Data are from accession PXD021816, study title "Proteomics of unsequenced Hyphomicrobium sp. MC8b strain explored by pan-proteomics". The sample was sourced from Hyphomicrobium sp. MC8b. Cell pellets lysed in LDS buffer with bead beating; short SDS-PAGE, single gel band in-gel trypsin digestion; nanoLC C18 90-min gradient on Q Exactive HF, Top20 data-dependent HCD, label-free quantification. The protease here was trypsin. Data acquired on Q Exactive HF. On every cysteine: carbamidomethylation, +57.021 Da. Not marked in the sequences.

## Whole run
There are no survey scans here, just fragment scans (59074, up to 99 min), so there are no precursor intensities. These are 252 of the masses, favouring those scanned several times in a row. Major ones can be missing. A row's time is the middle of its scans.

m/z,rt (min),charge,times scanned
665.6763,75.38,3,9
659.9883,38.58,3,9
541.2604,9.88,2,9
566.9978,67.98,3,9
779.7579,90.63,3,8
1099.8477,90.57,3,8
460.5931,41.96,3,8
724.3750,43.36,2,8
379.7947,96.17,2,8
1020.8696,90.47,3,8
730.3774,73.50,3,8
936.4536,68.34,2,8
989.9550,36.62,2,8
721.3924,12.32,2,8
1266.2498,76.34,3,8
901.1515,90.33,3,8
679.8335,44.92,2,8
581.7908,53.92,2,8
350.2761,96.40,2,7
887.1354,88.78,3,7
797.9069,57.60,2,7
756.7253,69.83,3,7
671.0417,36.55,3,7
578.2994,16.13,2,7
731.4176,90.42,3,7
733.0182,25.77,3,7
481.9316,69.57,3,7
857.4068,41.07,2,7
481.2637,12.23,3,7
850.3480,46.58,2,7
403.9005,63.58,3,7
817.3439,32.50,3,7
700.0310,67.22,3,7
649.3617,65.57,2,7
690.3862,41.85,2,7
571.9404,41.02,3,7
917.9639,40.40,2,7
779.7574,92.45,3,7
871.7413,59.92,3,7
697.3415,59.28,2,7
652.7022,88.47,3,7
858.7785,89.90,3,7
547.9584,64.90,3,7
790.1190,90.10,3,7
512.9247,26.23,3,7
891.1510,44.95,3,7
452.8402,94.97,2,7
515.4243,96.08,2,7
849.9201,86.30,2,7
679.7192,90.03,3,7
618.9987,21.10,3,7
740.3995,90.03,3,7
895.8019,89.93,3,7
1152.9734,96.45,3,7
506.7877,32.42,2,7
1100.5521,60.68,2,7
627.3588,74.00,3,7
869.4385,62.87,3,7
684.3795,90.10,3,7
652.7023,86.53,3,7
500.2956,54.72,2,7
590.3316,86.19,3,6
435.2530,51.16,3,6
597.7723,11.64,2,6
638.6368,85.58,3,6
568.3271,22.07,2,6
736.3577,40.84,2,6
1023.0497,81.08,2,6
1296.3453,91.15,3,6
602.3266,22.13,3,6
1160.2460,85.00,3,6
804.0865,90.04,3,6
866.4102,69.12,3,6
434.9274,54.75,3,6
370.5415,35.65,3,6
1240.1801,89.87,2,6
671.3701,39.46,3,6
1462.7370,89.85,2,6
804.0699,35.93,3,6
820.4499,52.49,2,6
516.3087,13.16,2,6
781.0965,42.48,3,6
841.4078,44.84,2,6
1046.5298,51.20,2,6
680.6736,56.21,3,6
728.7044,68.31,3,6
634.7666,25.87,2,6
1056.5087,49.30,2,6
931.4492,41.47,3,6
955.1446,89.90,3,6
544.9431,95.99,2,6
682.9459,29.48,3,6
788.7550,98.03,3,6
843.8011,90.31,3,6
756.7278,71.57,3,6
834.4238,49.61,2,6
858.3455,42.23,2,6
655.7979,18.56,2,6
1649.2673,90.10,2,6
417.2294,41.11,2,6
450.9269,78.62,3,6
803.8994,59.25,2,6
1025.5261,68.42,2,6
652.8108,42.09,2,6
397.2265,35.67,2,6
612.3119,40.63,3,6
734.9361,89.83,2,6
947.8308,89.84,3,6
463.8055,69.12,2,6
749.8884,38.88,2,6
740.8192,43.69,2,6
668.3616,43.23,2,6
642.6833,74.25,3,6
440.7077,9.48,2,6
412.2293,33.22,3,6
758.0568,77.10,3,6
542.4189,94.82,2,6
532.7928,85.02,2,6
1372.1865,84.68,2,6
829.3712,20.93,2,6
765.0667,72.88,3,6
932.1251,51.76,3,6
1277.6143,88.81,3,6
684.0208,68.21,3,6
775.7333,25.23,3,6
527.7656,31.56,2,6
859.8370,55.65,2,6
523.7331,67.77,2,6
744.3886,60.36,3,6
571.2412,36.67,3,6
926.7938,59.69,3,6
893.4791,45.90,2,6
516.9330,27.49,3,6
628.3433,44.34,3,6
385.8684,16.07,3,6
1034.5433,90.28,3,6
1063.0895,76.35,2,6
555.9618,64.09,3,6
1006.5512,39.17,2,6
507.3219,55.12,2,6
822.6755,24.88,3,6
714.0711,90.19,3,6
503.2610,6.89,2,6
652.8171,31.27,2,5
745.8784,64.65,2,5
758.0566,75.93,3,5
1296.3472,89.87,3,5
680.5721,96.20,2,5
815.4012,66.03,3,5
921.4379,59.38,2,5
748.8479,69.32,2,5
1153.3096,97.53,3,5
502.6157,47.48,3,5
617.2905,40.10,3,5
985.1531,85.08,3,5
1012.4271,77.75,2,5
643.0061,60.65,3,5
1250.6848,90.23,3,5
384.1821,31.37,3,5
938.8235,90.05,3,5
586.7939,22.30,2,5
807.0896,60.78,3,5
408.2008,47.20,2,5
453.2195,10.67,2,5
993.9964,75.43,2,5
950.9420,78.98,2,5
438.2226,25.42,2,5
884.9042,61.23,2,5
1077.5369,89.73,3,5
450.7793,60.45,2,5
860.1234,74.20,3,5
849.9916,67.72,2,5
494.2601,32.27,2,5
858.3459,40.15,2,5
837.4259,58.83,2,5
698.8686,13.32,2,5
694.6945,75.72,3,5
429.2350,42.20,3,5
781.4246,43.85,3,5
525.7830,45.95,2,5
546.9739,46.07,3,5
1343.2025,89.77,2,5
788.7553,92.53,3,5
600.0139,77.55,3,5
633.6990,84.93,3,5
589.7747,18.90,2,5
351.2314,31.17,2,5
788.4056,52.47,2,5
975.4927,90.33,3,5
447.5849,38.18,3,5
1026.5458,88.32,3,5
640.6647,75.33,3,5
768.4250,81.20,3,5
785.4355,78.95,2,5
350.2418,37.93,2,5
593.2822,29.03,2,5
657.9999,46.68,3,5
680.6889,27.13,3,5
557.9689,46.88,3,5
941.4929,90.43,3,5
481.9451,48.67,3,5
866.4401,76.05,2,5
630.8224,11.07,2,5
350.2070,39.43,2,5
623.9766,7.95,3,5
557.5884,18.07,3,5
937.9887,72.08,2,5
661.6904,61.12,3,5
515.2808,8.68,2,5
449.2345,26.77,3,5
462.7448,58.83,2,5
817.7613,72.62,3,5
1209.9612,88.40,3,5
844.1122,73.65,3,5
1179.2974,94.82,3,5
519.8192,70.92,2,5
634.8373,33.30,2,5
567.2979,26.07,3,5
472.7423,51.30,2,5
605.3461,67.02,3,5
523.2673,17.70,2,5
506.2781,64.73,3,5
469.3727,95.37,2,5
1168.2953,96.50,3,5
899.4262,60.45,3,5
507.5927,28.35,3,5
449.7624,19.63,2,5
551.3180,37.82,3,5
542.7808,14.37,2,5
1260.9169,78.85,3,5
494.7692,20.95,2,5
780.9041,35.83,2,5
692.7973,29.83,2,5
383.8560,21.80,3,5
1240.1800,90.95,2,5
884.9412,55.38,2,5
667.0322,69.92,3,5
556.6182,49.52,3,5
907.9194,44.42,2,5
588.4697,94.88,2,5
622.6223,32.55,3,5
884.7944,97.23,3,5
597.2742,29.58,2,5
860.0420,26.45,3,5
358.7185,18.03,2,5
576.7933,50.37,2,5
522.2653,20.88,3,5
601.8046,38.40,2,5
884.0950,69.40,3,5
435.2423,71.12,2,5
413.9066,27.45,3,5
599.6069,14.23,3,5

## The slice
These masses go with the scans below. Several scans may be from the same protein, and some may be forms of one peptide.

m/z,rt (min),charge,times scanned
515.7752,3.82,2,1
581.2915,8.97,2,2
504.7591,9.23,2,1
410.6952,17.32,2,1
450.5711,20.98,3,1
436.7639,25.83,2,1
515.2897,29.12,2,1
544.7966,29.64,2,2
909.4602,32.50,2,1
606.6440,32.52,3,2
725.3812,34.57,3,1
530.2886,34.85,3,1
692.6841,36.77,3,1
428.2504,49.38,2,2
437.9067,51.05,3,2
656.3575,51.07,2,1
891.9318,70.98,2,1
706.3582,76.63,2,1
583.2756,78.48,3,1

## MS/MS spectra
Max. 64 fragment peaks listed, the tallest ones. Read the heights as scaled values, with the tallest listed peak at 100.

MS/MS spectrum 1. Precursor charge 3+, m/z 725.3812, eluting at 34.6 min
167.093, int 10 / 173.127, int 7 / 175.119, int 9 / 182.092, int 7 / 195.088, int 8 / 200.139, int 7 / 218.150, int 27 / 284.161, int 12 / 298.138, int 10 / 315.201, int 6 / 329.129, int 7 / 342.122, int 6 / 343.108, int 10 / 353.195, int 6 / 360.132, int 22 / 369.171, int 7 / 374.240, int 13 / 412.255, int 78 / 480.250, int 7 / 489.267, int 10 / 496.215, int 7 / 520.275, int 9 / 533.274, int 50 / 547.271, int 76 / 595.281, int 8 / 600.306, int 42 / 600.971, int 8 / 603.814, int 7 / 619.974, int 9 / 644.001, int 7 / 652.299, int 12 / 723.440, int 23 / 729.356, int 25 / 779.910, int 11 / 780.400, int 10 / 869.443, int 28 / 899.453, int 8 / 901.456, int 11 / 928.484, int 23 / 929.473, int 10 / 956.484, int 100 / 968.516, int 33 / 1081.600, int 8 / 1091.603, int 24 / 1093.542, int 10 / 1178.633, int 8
Peptide: SLRAGDELGGHIVSGHVDGVAK
Certainty: 99%
Protein: Riboflavin synthase (SAMN04488557_1925, A0A1I7NF82, Hyphomicrobium facile)
Fragment matches:
| m/z | ion |
|---|---|
| 167.093 | int. GH-CO |
| 173.127 | a2+ |
| 195.088 | int. GH |
| 200.139 | y2-H2O+ |
| 218.150 | y2+ |
| 374.240 | y4+ |
| 489.267 | y5+ |
| 547.271 | b11++ |
| 600.306 | b6+ |
| 603.814 | b12++ |
| 729.356 | b7+ |
| 869.443 | y9+ |
| 899.453 | b9+ |
| 928.484 | a10+ |
| 929.473 | b19++ |
| 956.484 | b10+ |
| 968.516 | y10+ |
| 1081.600 | y11+ |
| 1093.542 | b11+ |

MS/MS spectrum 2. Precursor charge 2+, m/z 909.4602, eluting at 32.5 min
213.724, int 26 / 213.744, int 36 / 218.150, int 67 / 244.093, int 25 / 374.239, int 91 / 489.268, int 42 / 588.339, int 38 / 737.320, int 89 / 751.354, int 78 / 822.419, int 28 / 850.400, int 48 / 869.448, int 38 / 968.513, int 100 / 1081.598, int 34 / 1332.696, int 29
Relative to scan 1, this peptide measures about 356.22 Da lighter. Recurring here: scan 1's y2+, y4+, y5+, y9+, y10+ and y11+. Moved by the same mass, divided by the ion's charge: scan 1's b6+ to 244.093 (b3+ here), b11+ to 737.320 (b8+ here), b19++ to 751.354 (b16++ here).
Peptide: AGDELGGHIVSGHVDGVAK
Certainty: 99%
Protein: Riboflavin synthase (SAMN04488557_1925, A0A1I7NF82, Hyphomicrobium facile)
Fragment matches:
| m/z | ion |
|---|---|
| 218.150 | y2+ |
| 244.093 | b3+ |
| 374.239 | y4+ |
| 489.268 | y5+ |
| 588.339 | y6+ |
| 737.320 | b8+ |
| 751.354 | b16++ |
| 850.400 | b9+ |
| 869.448 | y9+ |
| 968.513 | y10+ |
| 1081.598 | y11+ |
| 1332.696 | y14+ |

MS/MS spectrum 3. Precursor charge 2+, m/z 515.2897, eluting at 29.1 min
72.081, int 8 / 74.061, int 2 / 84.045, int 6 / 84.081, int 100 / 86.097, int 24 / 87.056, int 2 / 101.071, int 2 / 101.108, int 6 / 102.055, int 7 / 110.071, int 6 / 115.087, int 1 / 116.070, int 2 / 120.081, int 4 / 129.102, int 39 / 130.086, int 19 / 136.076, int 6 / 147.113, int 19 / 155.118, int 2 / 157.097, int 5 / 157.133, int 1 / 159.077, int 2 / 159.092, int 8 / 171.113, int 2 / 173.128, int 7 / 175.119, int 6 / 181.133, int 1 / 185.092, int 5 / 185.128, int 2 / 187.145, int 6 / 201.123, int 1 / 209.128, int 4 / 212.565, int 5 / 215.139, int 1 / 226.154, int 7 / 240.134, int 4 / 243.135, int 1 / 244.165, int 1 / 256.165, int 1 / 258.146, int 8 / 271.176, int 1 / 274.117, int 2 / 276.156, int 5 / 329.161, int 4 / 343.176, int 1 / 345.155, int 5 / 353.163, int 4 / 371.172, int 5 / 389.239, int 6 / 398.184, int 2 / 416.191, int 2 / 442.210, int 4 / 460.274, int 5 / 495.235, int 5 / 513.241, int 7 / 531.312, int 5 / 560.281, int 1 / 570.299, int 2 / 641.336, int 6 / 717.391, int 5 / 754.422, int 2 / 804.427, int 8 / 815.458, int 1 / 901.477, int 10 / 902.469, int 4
Peptide: KPSWAALEK
Certainty: 99%
Protein: Methionine synthase (SAMN04488557_4056, A0A1I7NWN2, Hyphomicrobium facile)
Fragment matches:
| m/z | ion |
|---|---|
| 84.045 | immonium E-H2O |
| 84.081 | immonium K-NH3 |
| 86.097 | immonium L/I |
| 101.108 | a1+ |
| 102.055 | immonium E |
| 129.102 | y1-H2O+ |
| 130.086 | y1-NH3+ |
| 147.113 | y1+ |
| 159.092 | immonium W |
| 209.128 | b2-NH3+ |
| 226.154 | b2+ |
| 256.165 | int. AAL |
| 258.146 | y2-H2O+ |
| 276.156 | y2+ |
| 329.161 | int. WAA |
| 345.155 | int. SWA |
| 353.163 | int. PSW-H2O |
| 371.172 | int. PSW |
| 389.239 | y3+ |
| 416.191 | int. SWAA |
| 442.210 | int. PSWA |
| 460.274 | y4+ |
| 513.241 | int. PSWAA |
| 531.312 | y5+ |
| 570.299 | b5+ |
| 641.336 | b6+ |
| 717.391 | y6+ |
| 754.422 | b7+ |
| 804.427 | y7+ |
| 901.477 | y8+ |

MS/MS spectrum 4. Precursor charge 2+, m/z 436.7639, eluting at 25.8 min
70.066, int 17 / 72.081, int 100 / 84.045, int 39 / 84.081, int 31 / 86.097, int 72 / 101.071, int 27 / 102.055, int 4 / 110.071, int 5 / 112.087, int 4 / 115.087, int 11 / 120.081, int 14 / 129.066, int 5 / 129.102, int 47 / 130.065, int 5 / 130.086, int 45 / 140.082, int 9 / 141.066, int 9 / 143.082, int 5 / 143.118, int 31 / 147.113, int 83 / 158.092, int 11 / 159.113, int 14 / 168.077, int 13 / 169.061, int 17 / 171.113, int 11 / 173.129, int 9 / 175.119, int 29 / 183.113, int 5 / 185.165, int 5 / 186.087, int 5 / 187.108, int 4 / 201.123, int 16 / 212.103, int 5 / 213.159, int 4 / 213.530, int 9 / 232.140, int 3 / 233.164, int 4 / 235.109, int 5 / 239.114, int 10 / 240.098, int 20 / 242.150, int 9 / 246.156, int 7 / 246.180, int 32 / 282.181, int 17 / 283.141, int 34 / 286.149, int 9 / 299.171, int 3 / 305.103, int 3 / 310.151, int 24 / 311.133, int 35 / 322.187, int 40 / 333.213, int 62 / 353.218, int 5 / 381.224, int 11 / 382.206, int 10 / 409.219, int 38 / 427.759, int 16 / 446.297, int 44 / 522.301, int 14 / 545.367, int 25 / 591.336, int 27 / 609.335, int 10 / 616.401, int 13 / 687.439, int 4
Peptide: QGAAVISVK
Certainty: 99%
Protein: YtkA-like (SAMN04488557_2455, A0A1I7NJQ7, Hyphomicrobium facile)
Fragment matches:
| m/z | ion |
|---|---|
| 72.081 | immonium V |
| 84.045 | immonium Q-NH3 |
| 84.081 | immonium K-NH3 |
| 86.097 | immonium L/I |
| 101.071 | a1+ |
| 115.087 | int. AA-CO |
| 129.066 | int. GA |
| 129.102 | y1-H2O+ |
| 130.086 | y1-NH3+ |
| 143.082 | int. AA |
| 143.118 | int. AV-CO |
| 147.113 | y1+ |
| 158.092 | a2+ |
| 159.113 | int. SV-CO |
| 168.077 | b2-H2O+ |
| 169.061 | b2-NH3+ |
| 171.113 | int. AV |
| 173.129 | int. IS-CO |
| 183.113 | int. IS-H2O |
| 185.165 | int. VI-CO |
| 186.087 | b2+ |
| 187.108 | int. SV |
| 201.123 | int. IS |
| 213.159 | int. VI |
| 239.114 | b3-H2O+ |
| 240.098 | b3-NH3+ |
| 242.150 | int. AAV |
| 246.180 | y2+ |
| 299.171 | int. GAAV |
| 310.151 | b4-H2O+ |
| 311.133 | b4-NH3+ |
| 333.213 | y3+ |
| 409.219 | b5-H2O+ |
| 427.759 | parent-H2O++ |
| 446.297 | y4+ |
| 522.301 | b6-H2O+ |
| 545.367 | y5+ |
| 609.335 | b7-H2O+ |
| 616.401 | y6+ |
| 687.439 | y7+ |

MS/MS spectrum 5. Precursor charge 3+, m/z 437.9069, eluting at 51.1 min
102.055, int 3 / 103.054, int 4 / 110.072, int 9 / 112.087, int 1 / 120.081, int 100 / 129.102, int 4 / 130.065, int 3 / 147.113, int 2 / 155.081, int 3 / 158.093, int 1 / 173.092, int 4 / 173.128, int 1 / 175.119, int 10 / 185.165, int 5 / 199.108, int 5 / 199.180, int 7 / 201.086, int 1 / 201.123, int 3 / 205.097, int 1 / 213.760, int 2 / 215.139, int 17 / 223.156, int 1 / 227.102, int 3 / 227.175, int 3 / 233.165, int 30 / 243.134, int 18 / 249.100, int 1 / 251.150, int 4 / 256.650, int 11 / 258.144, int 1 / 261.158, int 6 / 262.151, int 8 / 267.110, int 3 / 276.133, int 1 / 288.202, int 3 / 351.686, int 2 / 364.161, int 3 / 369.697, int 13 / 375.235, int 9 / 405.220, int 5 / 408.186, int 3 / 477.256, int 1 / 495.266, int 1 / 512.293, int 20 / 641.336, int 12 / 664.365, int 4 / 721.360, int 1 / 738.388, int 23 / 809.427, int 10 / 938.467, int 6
Peptide: FLLEAPEHLSR
Certainty: 99%
Protein: Riboflavin synthase (SAMN04488557_1925, A0A1I7NF82, Hyphomicrobium facile)
Fragment matches:
| m/z | ion |
|---|---|
| 102.055 | immonium E |
| 110.072 | immonium H |
| 112.087 | immonium R-NH3 |
| 120.081 | immonium F |
| 158.093 | y1-NH3+ |
| 173.092 | int. EA-CO |
| 173.128 | int. LS-CO |
| 175.119 | y1+ |
| 199.108 | int. PE-CO |
| 199.180 | int. LL-CO |
| 201.086 | int. EA |
| 201.123 | int. LS |
| 215.139 | int. LE-CO |
| 223.156 | int. HL-CO |
| 227.102 | int. PE |
| 227.175 | int. LL |
| 233.165 | a2+ |
| 243.134 | int. LE |
| 249.100 | int. EH-H2O |
| 251.150 | int. HL |
| 256.650 | y4++ |
| 261.158 | b2+ |
| 262.151 | y2+ |
| 267.110 | int. EH |
| 364.161 | int. PEH |
| 369.697 | y6++ |
| 375.235 | y3+ |
| 405.220 | y7++ |
| 495.266 | y4-NH3+ |
| 512.293 | y4+ |
| 641.336 | y5+ |
| 721.360 | y6-NH3+ |
| 738.388 | y6+ |
| 809.427 | y7+ |
| 938.467 | y8+ |

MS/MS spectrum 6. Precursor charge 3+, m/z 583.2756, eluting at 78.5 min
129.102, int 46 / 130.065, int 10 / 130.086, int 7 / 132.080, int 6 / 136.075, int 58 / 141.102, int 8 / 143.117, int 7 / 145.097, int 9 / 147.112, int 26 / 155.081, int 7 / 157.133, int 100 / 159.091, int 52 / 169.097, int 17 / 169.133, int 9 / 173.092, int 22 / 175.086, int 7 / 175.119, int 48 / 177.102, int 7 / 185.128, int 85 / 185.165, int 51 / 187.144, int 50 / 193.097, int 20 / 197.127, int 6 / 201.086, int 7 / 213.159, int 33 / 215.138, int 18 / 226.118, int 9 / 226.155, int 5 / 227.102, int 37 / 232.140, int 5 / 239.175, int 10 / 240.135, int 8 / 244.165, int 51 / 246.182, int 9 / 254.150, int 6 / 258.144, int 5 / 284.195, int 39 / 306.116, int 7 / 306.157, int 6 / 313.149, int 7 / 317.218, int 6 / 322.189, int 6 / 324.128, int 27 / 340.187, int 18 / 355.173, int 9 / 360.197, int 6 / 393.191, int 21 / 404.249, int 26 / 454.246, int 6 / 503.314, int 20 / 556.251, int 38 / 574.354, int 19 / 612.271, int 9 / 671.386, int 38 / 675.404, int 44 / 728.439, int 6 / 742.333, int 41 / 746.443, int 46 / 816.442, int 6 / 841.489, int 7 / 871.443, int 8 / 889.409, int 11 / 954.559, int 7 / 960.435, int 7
Peptide: TLSGQTAEAFWYSMR
Certainty: 99%
Protein: Methionine synthase (SAMN04488557_4056, A0A1I7NWN2, Hyphomicrobium facile)
Fragment matches:
| m/z | ion |
|---|---|
| 136.075 | immonium Y |
| 159.091 | immonium W |
| 175.119 | y1+ |
| 187.144 | a2+ |
| 197.127 | b2-H2O+ |
| 215.138 | b2+ |
| 240.135 | int. LSG-H2O |
| 258.144 | int. LSG |
| 306.157 | y2+ |
| 393.191 | y3+ |
| 556.251 | y4+ |
| 742.333 | y5+ |
| 889.409 | y6+ |
| 960.435 | y7+ |

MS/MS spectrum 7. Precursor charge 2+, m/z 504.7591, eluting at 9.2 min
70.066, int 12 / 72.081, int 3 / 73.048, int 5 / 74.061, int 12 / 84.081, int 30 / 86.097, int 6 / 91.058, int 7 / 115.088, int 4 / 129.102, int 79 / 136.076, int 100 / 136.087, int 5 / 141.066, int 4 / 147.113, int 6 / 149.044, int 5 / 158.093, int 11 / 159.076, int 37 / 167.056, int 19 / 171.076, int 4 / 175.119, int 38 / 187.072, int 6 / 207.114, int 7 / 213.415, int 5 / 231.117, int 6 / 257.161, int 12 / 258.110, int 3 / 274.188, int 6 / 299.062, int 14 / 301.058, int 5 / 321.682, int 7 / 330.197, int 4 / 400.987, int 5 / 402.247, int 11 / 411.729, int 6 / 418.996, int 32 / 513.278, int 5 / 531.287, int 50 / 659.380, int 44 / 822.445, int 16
Peptide: DAYKEQVR
Certainty: 99%
Protein: a variant or close relative of Methionine synthase (SAMN04488557_4056, A0A1I7NWN2, Hyphomicrobium facile)
Fragment matches:
| m/z | ion |
|---|---|
| 72.081 | immonium V |
| 84.081 | immonium K-NH3 |
| 136.076 | immonium Y |
| 158.093 | y1-NH3+ |
| 159.076 | a2+ |
| 175.119 | y1+ |
| 187.072 | b2+ |
| 257.161 | y2-NH3+ |
| 258.110 | int. EQ |
| 274.188 | y2+ |
| 321.682 | y5-NH3++ |
| 330.197 | y5++ |
| 402.247 | y3+ |
| 411.729 | y6++ |
| 513.278 | y4-H2O+ |
| 531.287 | y4+ |
| 659.380 | y5+ |
| 822.445 | y6+ |

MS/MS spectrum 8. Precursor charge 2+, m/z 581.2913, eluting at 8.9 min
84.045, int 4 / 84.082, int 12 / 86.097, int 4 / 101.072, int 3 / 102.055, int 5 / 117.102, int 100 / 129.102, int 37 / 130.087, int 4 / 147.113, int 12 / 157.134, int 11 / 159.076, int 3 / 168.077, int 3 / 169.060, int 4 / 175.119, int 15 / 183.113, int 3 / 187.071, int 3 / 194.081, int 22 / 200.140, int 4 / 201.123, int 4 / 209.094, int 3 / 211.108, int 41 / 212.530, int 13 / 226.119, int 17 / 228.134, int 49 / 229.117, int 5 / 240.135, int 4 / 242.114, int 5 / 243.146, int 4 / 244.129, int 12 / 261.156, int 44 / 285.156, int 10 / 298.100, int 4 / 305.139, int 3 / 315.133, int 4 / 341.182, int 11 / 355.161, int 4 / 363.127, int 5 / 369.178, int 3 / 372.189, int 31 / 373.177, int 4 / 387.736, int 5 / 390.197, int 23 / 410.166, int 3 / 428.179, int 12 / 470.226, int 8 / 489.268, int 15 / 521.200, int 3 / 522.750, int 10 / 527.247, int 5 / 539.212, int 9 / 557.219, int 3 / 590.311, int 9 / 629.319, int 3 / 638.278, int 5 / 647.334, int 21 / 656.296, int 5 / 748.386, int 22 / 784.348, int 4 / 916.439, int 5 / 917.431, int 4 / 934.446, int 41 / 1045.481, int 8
Peptide: VQGETGTVENK
Certainty: 99%
Protein: YtkA-like (SAMN04488557_2455, A0A1I7NJQ7, Hyphomicrobium facile)
Fragment matches:
| m/z | ion |
|---|---|
| 84.045 | immonium E-H2O |
| 84.082 | immonium K-NH3 |
| 101.072 | immonium Q |
| 102.055 | immonium E |
| 129.102 | y1-H2O+ |
| 130.087 | y1-NH3+ |
| 147.113 | y1+ |
| 159.076 | int. TG |
| 169.060 | int. GE-H2O |
| 183.113 | int. TV-H2O |
| 187.071 | int. GE |
| 200.140 | a2+ |
| 201.123 | int. TV |
| 211.108 | b2-NH3+ |
| 228.134 | b2+ |
| 229.117 | int. VE |
| 243.146 | y2-H2O+ |
| 244.129 | y2-NH3+ |
| 261.156 | y2+ |
| 285.156 | b3+ |
| 315.133 | int. QGE |
| 372.189 | y3-H2O+ |
| 373.177 | y3-NH3+ |
| 390.197 | y3+ |
| 489.268 | y4+ |
| 522.750 | y10-H2O++ |
| 590.311 | y5+ |
| 629.319 | y6-H2O+ |
| 647.334 | y6+ |
| 656.296 | b7-NH3+ |
| 748.386 | y7+ |
| 916.439 | y9-H2O+ |
| 917.431 | y9-NH3+ |
| 934.446 | y9+ |
| 1045.481 | y10-NH3+ |

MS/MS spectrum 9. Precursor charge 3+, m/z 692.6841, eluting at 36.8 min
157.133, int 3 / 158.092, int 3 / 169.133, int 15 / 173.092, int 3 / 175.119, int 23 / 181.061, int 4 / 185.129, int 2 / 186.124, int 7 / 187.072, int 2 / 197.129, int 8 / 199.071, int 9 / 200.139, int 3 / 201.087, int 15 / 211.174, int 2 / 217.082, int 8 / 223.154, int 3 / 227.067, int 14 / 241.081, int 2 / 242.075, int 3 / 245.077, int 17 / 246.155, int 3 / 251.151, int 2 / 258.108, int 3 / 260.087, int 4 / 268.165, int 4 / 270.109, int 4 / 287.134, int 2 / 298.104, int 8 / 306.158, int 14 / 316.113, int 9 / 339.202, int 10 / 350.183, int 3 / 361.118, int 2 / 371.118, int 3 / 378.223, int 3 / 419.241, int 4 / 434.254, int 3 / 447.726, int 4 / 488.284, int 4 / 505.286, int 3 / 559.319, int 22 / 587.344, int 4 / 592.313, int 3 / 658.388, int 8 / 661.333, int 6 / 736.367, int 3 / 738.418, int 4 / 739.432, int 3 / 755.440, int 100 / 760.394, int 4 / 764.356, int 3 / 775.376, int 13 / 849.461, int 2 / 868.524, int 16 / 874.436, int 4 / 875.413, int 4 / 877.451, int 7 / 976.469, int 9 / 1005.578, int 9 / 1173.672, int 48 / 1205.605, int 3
Peptide: no confident match

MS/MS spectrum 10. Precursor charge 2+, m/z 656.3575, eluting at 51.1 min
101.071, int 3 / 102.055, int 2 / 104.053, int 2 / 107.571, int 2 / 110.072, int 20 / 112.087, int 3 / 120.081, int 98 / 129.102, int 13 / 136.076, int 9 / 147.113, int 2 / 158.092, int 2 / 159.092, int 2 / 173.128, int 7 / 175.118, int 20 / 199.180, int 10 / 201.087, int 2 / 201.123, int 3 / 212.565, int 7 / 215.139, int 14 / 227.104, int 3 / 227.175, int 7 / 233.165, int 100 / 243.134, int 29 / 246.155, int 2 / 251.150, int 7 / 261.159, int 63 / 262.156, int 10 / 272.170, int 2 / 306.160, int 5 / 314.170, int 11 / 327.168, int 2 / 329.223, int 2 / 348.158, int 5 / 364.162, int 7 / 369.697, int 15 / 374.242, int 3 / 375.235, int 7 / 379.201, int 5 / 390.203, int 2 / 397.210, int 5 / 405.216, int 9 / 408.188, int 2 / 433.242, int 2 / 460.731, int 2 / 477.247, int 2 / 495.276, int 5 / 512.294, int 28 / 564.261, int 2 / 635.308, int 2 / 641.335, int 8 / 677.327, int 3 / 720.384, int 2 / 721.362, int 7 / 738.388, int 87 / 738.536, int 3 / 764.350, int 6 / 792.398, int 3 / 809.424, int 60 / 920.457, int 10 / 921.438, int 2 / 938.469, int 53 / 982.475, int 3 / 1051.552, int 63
The same neutral mass as scan 5, at another charge and at about the same time. The peaks in common include that scan's y3+, y4+, y5+, y6+, y6++, y7+, y7++ and y8+.
Peptide: FLLEAPEHLSR
Certainty: 99%
Protein: Riboflavin synthase (SAMN04488557_1925, A0A1I7NF82, Hyphomicrobium facile)
Fragment matches:
| m/z | ion |
|---|---|
| 102.055 | immonium E |
| 110.072 | immonium H |
| 112.087 | immonium R-NH3 |
| 120.081 | immonium F |
| 158.092 | y1-NH3+ |
| 173.128 | int. LS-CO |
| 175.118 | y1+ |
| 199.180 | int. LL-CO |
| 201.087 | int. EA |
| 201.123 | int. LS |
| 215.139 | int. LE-CO |
| 227.104 | int. PE |
| 227.175 | int. LL |
| 233.165 | a2+ |
| 243.134 | int. LE |
| 251.150 | int. HL |
| 261.159 | b2+ |
| 314.170 | int. LEA |
| 364.162 | int. PEH |
| 369.697 | y6++ |
| 374.242 | b3+ |
| 375.235 | y3+ |
| 405.216 | y7++ |
| 460.731 | y8-H2O++ |
| 477.247 | int. PEHL |
| 512.294 | y4+ |
| 641.335 | y5+ |
| 720.384 | y6-H2O+ |
| 721.362 | y6-NH3+ |
| 738.388 | y6+ |
| 792.398 | y7-NH3+ |
| 809.424 | y7+ |
| 920.457 | y8-H2O+ |
| 921.438 | y8-NH3+ |
| 938.469 | y8+ |
| 1051.552 | y9+ |

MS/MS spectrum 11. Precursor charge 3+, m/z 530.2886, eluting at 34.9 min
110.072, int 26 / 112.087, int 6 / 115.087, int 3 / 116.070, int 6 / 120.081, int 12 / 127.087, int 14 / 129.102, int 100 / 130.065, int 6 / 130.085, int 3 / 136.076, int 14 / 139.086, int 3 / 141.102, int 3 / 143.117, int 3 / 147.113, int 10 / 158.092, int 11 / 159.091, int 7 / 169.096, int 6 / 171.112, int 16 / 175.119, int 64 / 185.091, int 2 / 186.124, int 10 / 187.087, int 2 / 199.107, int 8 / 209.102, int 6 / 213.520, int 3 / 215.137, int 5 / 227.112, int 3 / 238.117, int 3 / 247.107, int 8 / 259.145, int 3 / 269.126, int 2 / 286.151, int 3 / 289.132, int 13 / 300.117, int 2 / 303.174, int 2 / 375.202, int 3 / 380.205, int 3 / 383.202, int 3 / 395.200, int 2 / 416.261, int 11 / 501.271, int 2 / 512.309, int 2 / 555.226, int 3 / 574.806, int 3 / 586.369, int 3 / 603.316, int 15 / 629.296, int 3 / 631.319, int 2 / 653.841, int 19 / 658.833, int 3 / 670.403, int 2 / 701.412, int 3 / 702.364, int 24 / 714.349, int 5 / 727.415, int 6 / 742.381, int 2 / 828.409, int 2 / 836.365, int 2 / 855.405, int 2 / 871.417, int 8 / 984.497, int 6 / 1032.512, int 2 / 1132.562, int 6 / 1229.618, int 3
Peptide: GKPTGFLEIDRAER
Certainty: 99%
Fragment matches:
| m/z | ion |
|---|---|
| 112.087 | immonium R-NH3 |
| 120.081 | immonium F |
| 158.092 | y1-NH3+ |
| 169.096 | b2-NH3+ |
| 175.119 | y1+ |
| 186.124 | b2+ |
| 286.151 | y2-H2O+ |
| 375.202 | y3+ |
| 380.205 | y6++ |
| 501.271 | y8++ |
| 574.806 | y9++ |
| 603.316 | y10++ |
| 629.296 | y5-NH3+ |
| 653.841 | y11++ |
| 702.364 | y12++ |
| 742.381 | y6-NH3+ |
| 871.417 | y7-NH3+ |

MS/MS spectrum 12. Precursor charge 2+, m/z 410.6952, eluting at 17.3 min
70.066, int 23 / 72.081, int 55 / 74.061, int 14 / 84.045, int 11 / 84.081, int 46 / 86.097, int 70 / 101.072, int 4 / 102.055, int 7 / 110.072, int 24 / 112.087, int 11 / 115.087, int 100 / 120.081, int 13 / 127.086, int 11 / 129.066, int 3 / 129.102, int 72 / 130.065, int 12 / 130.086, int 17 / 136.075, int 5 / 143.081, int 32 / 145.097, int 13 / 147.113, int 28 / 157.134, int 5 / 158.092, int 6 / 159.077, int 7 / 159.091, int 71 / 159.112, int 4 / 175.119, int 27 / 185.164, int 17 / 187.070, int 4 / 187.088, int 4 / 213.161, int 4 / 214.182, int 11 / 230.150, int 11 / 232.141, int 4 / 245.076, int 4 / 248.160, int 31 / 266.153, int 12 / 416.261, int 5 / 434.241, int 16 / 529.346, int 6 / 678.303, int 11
Peptide: AADEWTK
Certainty: 65%
Protein: Methionine synthase (SAMN04488557_4056, A0A1I7NWN2, Hyphomicrobium facile), if the peptide is right
Fragment matches:
| m/z | ion |
|---|---|
| 74.061 | immonium T |
| 84.045 | immonium E-H2O |
| 84.081 | immonium K-NH3 |
| 102.055 | immonium E |
| 115.087 | a2+ |
| 129.102 | y1-H2O+ |
| 130.086 | y1-NH3+ |
| 143.081 | b2+ |
| 147.113 | y1+ |
| 159.091 | immonium W |
| 230.150 | y2-H2O+ |
| 248.160 | y2+ |
| 434.241 | y3+ |
| 678.303 | y5+ |

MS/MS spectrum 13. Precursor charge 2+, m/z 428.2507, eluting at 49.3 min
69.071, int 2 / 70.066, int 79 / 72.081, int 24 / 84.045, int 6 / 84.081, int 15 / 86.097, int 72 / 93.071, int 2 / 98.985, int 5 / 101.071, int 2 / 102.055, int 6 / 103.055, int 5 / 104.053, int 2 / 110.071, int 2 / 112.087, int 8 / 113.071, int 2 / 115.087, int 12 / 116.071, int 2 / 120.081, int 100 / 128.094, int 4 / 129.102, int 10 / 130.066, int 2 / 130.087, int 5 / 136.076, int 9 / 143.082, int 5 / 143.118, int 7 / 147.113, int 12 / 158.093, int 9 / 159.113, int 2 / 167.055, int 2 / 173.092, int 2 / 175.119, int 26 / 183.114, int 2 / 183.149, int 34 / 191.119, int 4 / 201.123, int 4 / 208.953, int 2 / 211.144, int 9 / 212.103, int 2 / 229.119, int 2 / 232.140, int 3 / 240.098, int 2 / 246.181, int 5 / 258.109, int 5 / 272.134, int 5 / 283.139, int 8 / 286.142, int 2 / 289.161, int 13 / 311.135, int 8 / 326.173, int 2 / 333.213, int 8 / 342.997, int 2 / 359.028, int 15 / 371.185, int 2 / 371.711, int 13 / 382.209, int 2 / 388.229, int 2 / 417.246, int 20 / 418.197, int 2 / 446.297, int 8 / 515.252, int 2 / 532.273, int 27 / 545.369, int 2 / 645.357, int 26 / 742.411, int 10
Relative to scan 4, the neutral mass is about 17.03 Da lighter. Shared peaks include scan 4's y1+, y2+, y3+, y4+ and y5+.
Peptide: [-17.0265]-QGAAVISVK
Certainty: 99%
Protein: YtkA-like (SAMN04488557_2455, A0A1I7NJQ7, Hyphomicrobium facile)
Fragment matches:
| m/z | ion |
|---|---|
| 72.081 | immonium V |
| 84.045 | a1+ |
| 84.081 | immonium K-NH3 |
| 86.097 | immonium L/I |
| 101.071 | immonium Q |
| 129.102 | y1-H2O+ |
| 130.087 | y1-NH3+ |
| 147.113 | y1+ |
| 212.103 | a3+ |
| 240.098 | b3+ |
| 246.181 | y2+ |
| 283.139 | a4+ |
| 311.135 | b4+ |
| 333.213 | y3+ |
| 446.297 | y4+ |
| 545.369 | y5+ |

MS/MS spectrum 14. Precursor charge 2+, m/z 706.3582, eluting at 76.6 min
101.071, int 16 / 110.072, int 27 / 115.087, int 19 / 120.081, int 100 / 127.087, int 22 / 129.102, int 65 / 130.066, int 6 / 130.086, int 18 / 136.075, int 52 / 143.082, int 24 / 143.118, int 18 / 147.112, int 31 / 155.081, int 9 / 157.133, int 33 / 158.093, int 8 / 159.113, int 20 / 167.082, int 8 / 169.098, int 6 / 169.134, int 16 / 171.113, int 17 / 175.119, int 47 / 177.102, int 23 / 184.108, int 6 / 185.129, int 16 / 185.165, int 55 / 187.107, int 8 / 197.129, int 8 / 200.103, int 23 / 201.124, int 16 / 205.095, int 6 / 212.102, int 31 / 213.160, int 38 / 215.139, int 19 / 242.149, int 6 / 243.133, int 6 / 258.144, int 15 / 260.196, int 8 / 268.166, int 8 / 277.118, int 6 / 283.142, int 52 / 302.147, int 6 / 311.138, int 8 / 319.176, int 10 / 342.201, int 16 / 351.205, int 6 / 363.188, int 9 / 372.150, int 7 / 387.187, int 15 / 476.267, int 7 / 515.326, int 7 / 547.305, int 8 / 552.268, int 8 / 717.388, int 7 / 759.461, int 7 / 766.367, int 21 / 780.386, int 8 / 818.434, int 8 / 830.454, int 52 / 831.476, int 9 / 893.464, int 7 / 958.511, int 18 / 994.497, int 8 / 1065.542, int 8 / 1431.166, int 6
Peptide: AAGFATLEVFEEK
Certainty: 95%
Protein: Methionine synthase (SAMN04488557_4056, A0A1I7NWN2, Hyphomicrobium facile)
Fragment matches:
| m/z | ion |
|---|---|
| 115.087 | a2+ |
| 120.081 | immonium F |
| 129.102 | y1-H2O+ |
| 130.086 | y1-NH3+ |
| 143.082 | b2+ |
| 147.112 | y1+ |
| 200.103 | b3+ |
| 258.144 | y2-H2O+ |
| 342.201 | int. LEV |
| 387.187 | y3-H2O+ |
| 552.268 | y4+ |
| 780.386 | y6+ |
| 893.464 | y7+ |
| 994.497 | y8+ |
| 1065.542 | y9+ |

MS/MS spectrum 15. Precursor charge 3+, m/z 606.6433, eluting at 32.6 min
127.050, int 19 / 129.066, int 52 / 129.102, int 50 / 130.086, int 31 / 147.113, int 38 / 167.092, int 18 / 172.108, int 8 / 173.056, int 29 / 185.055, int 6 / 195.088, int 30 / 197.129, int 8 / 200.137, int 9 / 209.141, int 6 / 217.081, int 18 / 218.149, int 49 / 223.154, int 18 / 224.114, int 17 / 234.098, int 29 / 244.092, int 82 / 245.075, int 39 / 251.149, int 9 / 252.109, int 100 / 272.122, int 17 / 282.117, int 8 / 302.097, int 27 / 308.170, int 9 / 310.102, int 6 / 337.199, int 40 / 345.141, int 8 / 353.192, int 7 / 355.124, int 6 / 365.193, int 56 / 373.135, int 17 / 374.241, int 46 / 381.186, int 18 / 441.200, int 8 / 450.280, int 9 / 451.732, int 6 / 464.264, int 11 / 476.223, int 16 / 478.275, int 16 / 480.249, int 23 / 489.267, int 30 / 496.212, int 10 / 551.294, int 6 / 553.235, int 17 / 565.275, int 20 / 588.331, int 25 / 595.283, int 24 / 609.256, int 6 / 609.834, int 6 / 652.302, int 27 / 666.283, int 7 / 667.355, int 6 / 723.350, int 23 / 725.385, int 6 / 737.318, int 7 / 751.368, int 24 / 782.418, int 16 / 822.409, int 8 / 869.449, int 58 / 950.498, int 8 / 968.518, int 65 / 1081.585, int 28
Same neutral mass as scan 2, in a different charge state and at about the same time. The peaks in common include scan 2's b8+, y2+, y4+, y5+, y6+, y9+, y10+ and y11+.
Peptide: AGDELGGHIVSGHVDGVAK
Certainty: 99%
Protein: Riboflavin synthase (SAMN04488557_1925, A0A1I7NF82, Hyphomicrobium facile)
Fragment matches:
| m/z | ion |
|---|---|
| 129.066 | b2+ |
| 129.102 | y1-H2O+ |
| 130.086 | y1-NH3+ |
| 147.113 | y1+ |
| 167.092 | int. GH-CO |
| 173.056 | int. GD |
| 195.088 | int. GH |
| 200.137 | y2-H2O+ |
| 217.081 | int. DE-CO |
| 218.149 | y2+ |
| 223.154 | int. HI-CO |
| 244.092 | b3+ |
| 245.075 | int. DE |
| 251.149 | int. HI |
| 252.109 | int. GGH |
| 272.122 | int. VDG |
| 282.117 | int. SGH |
| 302.097 | int. GDE |
| 308.170 | int. GHI |
| 345.141 | a4+ |
| 355.124 | b4-H2O+ |
| 365.193 | int. LGGH |
| 373.135 | b4+ |
| 374.241 | y4+ |
| 381.186 | int. VSGH |
| 489.267 | y5+ |
| 588.331 | y6+ |
| 609.834 | y12++ |
| 725.385 | y7+ |
| 737.318 | b8+ |
| 782.418 | y8+ |
| 869.449 | y9+ |
| 950.498 | y10-H2O+ |
| 968.518 | y10+ |
| 1081.585 | y11+ |

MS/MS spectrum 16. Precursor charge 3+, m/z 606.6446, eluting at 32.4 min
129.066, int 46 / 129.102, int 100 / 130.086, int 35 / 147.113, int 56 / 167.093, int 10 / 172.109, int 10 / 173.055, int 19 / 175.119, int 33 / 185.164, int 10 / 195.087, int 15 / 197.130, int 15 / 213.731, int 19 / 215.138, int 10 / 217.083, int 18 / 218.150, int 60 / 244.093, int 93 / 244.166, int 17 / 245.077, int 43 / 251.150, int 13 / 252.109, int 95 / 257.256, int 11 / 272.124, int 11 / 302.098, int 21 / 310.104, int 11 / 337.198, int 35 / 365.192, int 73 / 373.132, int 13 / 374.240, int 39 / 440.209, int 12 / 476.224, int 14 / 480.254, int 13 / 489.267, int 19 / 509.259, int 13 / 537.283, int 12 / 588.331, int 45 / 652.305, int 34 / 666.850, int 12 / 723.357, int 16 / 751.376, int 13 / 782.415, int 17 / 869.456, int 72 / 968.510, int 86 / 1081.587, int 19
Same precursor as scan 15 and at about the same time. Shared peaks include that scan's y2+, y4+, y5+, y6+, y8+, y9+, y10+ and y11+.
Peptide: AGDELGGHIVSGHVDGVAK
Certainty: 99%
Protein: Riboflavin synthase (SAMN04488557_1925, A0A1I7NF82, Hyphomicrobium facile)
Fragment matches:
| m/z | ion |
|---|---|
| 129.066 | b2+ |
| 129.102 | y1-H2O+ |
| 130.086 | y1-NH3+ |
| 147.113 | y1+ |
| 167.093 | int. GH-CO |
| 173.055 | int. GD |
| 195.087 | int. GH |
| 217.083 | int. DE-CO |
| 218.150 | y2+ |
| 244.093 | b3+ |
| 245.077 | int. DE |
| 251.150 | int. HI |
| 252.109 | int. GGH |
| 272.124 | int. VDG |
| 302.098 | int. GDE |
| 365.192 | int. LGGH |
| 373.132 | b4+ |
| 374.240 | y4+ |
| 489.267 | y5+ |
| 588.331 | y6+ |
| 666.850 | y14++ |
| 782.415 | y8+ |
| 869.456 | y9+ |
| 968.510 | y10+ |
| 1081.587 | y11+ |

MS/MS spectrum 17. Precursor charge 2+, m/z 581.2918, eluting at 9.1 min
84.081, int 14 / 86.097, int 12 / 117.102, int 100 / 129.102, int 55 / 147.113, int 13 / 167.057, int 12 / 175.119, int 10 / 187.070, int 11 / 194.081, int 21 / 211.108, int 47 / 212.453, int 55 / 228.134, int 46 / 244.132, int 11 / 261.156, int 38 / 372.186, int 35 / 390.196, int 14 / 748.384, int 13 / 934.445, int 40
Same precursor as scan 8 and at about the same time. Shared peaks include scan 8's b2+, y1+, y2+, y3+, y7+ and y9+.
Peptide: VQGETGTVENK
Certainty: 99%
Protein: YtkA-like (SAMN04488557_2455, A0A1I7NJQ7, Hyphomicrobium facile)
Fragment matches:
| m/z | ion |
|---|---|
| 84.081 | immonium K-NH3 |
| 129.102 | y1-H2O+ |
| 147.113 | y1+ |
| 187.070 | int. GE |
| 211.108 | b2-NH3+ |
| 228.134 | b2+ |
| 244.132 | y2-NH3+ |
| 261.156 | y2+ |
| 372.186 | y3-H2O+ |
| 390.196 | y3+ |
| 748.384 | y7+ |
| 934.445 | y9+ |

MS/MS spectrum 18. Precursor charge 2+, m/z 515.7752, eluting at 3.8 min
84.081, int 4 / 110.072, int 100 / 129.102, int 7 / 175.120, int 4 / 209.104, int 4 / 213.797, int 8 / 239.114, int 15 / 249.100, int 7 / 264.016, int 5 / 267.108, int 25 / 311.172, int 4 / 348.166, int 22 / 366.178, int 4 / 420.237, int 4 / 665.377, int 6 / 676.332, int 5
Peptide: HEVPVNHAK
Certainty: 65%
Protein: 2OG-Fe(II) oxygenase superfamily protein (SAMN04488557_4081, A0A1I7NWT9, Hyphomicrobium facile), if the peptide is right
Fragment matches:
| m/z | ion |
|---|---|
| 84.081 | immonium K-NH3 |
| 110.072 | immonium H |
| 129.102 | y1-H2O+ |
| 209.104 | int. HA |
| 239.114 | a2+ |
| 249.100 | b2-H2O+ |
| 267.108 | b2+ |
| 311.172 | int. PVN |
| 348.166 | b3-H2O+ |
| 366.178 | b3+ |
| 665.377 | y6+ |
| 676.332 | b6+ |

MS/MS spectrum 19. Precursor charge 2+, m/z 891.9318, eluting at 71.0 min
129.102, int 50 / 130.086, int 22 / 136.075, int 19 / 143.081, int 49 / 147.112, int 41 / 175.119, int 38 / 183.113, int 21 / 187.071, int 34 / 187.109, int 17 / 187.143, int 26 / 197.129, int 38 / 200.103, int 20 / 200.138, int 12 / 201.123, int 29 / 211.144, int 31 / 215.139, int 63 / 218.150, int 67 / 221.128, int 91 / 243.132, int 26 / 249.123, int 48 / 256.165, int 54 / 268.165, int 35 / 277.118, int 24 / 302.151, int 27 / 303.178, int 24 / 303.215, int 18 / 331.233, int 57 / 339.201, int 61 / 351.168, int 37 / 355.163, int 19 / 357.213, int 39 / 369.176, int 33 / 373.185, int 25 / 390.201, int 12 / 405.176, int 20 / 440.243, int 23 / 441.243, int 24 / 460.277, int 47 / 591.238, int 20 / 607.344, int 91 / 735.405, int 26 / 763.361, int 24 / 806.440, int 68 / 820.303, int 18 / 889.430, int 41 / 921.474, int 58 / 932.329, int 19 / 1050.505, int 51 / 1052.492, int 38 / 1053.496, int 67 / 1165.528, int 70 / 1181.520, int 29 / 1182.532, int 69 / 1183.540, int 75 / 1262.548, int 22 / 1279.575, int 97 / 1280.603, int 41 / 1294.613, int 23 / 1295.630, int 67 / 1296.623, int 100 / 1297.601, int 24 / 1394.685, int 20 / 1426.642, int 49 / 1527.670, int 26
Peptide: AALTFNDEDAQFELAK
Certainty: 99%
Protein: Sel1 repeat-containing protein (SAMN04488557_1829, A0A1I7NEL0, Hyphomicrobium facile)
Fragment matches:
| m/z | ion |
|---|---|
| 129.102 | y1-H2O+ |
| 130.086 | y1-NH3+ |
| 143.081 | b2+ |
| 147.112 | y1+ |
| 187.143 | int. LT-CO |
| 197.129 | int. LT-H2O |
| 200.103 | int. AQ |
| 200.138 | y2-H2O+ |
| 201.123 | y2-NH3+ |
| 215.139 | int. LT |
| 218.150 | y2+ |
| 221.128 | int. TF-CO |
| 243.132 | int. EL |
| 249.123 | int. TF |
| 256.165 | b3+ |
| 277.118 | int. FE |
| 331.233 | y3+ |
| 339.201 | b4-H2O+ |
| 357.213 | b4+ |
| 390.201 | int. FEL |
| 405.176 | int. QFE |
| 460.277 | y4+ |
| 607.344 | y5+ |
| 735.405 | y6+ |
| 806.440 | y7+ |
| 921.474 | y8+ |
| 1050.505 | y9+ |
| 1165.528 | y10+ |
| 1262.548 | y11-NH3+ |
| 1279.575 | y11+ |
| 1426.642 | y12+ |
Looks chimeric with: EGLSVLEYFNSTHGAR (2+), giving y1+ 175.119, b2+ 187.071, y3+ 303.178, y8+ 889.430, y9+ 1052.492, y11+ 1294.613

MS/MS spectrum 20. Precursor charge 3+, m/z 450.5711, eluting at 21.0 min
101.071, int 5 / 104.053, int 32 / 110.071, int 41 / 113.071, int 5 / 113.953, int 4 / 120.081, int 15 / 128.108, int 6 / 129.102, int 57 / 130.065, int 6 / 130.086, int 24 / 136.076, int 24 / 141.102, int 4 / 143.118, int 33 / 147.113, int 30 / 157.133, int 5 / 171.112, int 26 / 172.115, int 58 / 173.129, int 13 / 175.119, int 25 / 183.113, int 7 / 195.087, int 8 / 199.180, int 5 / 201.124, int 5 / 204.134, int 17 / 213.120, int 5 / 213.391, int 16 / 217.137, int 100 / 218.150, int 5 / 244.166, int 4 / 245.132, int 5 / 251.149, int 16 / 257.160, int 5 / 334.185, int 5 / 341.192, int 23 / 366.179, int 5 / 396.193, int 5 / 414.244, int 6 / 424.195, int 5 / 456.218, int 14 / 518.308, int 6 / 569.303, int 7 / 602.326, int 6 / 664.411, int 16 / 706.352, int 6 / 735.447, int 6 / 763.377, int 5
Peptide: MIIGTAGHIDHGK
Certainty: 99%
Protein: Selenocysteine-specific elongation factor (HYPDE_25543, N0B1F6, Hyphomicrobium denitrificans)
Fragment matches:
| m/z | ion |
|---|---|
| 104.053 | immonium M |
| 110.071 | immonium H |
| 129.102 | y1-H2O+ |
| 130.086 | y1-NH3+ |
| 143.118 | int. IG-CO |
| 147.113 | y1+ |
| 171.112 | int. IG |
| 195.087 | int. GH |
| 204.134 | y2+ |
| 217.137 | a2+ |
| 245.132 | b2+ |
| 251.149 | int. HI |
| 341.192 | y3+ |
| 456.218 | y4+ |
| 569.303 | y5+ |
| 706.352 | y6+ |
| 763.377 | y7+ |

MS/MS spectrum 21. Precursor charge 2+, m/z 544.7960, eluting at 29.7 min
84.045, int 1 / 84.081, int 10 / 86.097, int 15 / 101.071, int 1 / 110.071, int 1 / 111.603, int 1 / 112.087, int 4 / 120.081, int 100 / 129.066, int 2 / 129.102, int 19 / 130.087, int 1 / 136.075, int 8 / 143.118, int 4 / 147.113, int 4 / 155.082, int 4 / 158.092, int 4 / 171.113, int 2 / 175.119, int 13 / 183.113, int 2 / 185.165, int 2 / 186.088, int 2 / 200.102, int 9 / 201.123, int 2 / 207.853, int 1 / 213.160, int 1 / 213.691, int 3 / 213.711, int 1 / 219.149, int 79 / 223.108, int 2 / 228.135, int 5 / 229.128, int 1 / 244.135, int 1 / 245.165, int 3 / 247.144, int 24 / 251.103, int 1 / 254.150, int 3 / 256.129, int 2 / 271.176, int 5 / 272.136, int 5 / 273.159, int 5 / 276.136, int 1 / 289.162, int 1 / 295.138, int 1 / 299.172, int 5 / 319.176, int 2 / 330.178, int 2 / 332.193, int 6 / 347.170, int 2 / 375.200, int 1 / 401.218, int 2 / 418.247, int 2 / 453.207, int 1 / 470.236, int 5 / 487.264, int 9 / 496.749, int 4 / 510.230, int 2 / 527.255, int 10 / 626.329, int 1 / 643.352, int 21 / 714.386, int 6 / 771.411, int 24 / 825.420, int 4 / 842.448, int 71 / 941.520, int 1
Peptide: FVAGAVGPTNR
Certainty: 99%
Protein: Methionine synthase (SAMN04488557_4056, A0A1I7NWN2, Hyphomicrobium facile)
Fragment matches:
| m/z | ion |
|---|---|
| 101.071 | int. AG-CO |
| 112.087 | immonium R-NH3 |
| 120.081 | immonium F |
| 129.066 | int. AG |
| 143.118 | int. VA-CO |
| 155.082 | int. GP |
| 158.092 | y1-NH3+ |
| 171.113 | int. VA |
| 175.119 | y1+ |
| 200.102 | int. AGA |
| 219.149 | a2+ |
| 228.135 | int. VAG |
| 247.144 | b2+ |
| 254.150 | int. VGP |
| 256.129 | int. GPT |
| 272.136 | y2-NH3+ |
| 289.162 | y2+ |
| 299.172 | int. VAGA |
| 375.200 | b4+ |
| 470.236 | y4-NH3+ |
| 487.264 | y4+ |
| 527.255 | y5-NH3+ |
| 626.329 | y6-NH3+ |
| 643.352 | y6+ |
| 714.386 | y7+ |
| 771.411 | y8+ |
| 825.420 | y9-NH3+ |
| 842.448 | y9+ |
| 941.520 | y10+ |

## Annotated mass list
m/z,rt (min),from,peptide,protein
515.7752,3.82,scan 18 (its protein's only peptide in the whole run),HEVPVNHAK (uncertain),"2OG-Fe(II) oxygenase superfamily protein (A0A1I7NWT9), if the peptide is right (rests on one peptide)"
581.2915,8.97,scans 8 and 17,VQGETGTVENK,YtkA-like (A0A1I7NJQ7)
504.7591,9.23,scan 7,DAYKEQVR,a variant or close relative of Methionine synthase (A0A1I7NWN2)
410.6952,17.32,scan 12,AADEWTK (uncertain),"Methionine synthase (A0A1I7NWN2), if the peptide is right"
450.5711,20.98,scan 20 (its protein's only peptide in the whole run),MIIGTAGHIDHGK,Selenocysteine-specific elongation factor (N0B1F6) (rests on one peptide)
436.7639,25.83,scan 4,QGAAVISVK,YtkA-like (A0A1I7NJQ7)
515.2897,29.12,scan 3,KPSWAALEK,Methionine synthase (A0A1I7NWN2)
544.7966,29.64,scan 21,FVAGAVGPTNR,Methionine synthase (A0A1I7NWN2)
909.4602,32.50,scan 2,AGDELGGHIVSGHVDGVAK,Riboflavin synthase (A0A1I7NF82)
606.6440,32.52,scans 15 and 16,AGDELGGHIVSGHVDGVAK,Riboflavin synthase (A0A1I7NF82)
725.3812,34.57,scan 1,SLRAGDELGGHIVSGHVDGVAK,Riboflavin synthase (A0A1I7NF82)
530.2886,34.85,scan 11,GKPTGFLEIDRAER,-
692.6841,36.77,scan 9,unknown,-
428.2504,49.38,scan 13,[-17.0265]-QGAAVISVK,YtkA-like (A0A1I7NJQ7)
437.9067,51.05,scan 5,FLLEAPEHLSR,Riboflavin synthase (A0A1I7NF82)
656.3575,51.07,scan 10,FLLEAPEHLSR,Riboflavin synthase (A0A1I7NF82)
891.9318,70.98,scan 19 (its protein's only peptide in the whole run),AALTFNDEDAQFELAK,Sel1 repeat-containing protein (A0A1I7NEL0) (rests on one peptide)
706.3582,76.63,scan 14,AAGFATLEVFEEK,Methionine synthase (A0A1I7NWN2)
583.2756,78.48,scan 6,TLSGQTAEAFWYSMR,Methionine synthase (A0A1I7NWN2)

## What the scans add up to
- Scans 1, 2, 5, 10, 15 and 16: 3 peptides of Riboflavin synthase (SAMN04488557_1925, A0A1I7NF82, Hyphomicrobium facile). These scans cover residues 86-107 and 120-130 of its 197 residues.
- Scans 3, 6, 7, 14 and 21: 5 peptides of Methionine synthase (SAMN04488557_4056, A0A1I7NWN2, Hyphomicrobium facile) or of its close relatives. Scan 12 may belong here too.
- Scans 4, 8, 13 and 17: 2 peptides of YtkA-like (SAMN04488557_2455, A0A1I7NJQ7, Hyphomicrobium facile). These scans cover residues 41-49 and 114-124 of its 131 residues.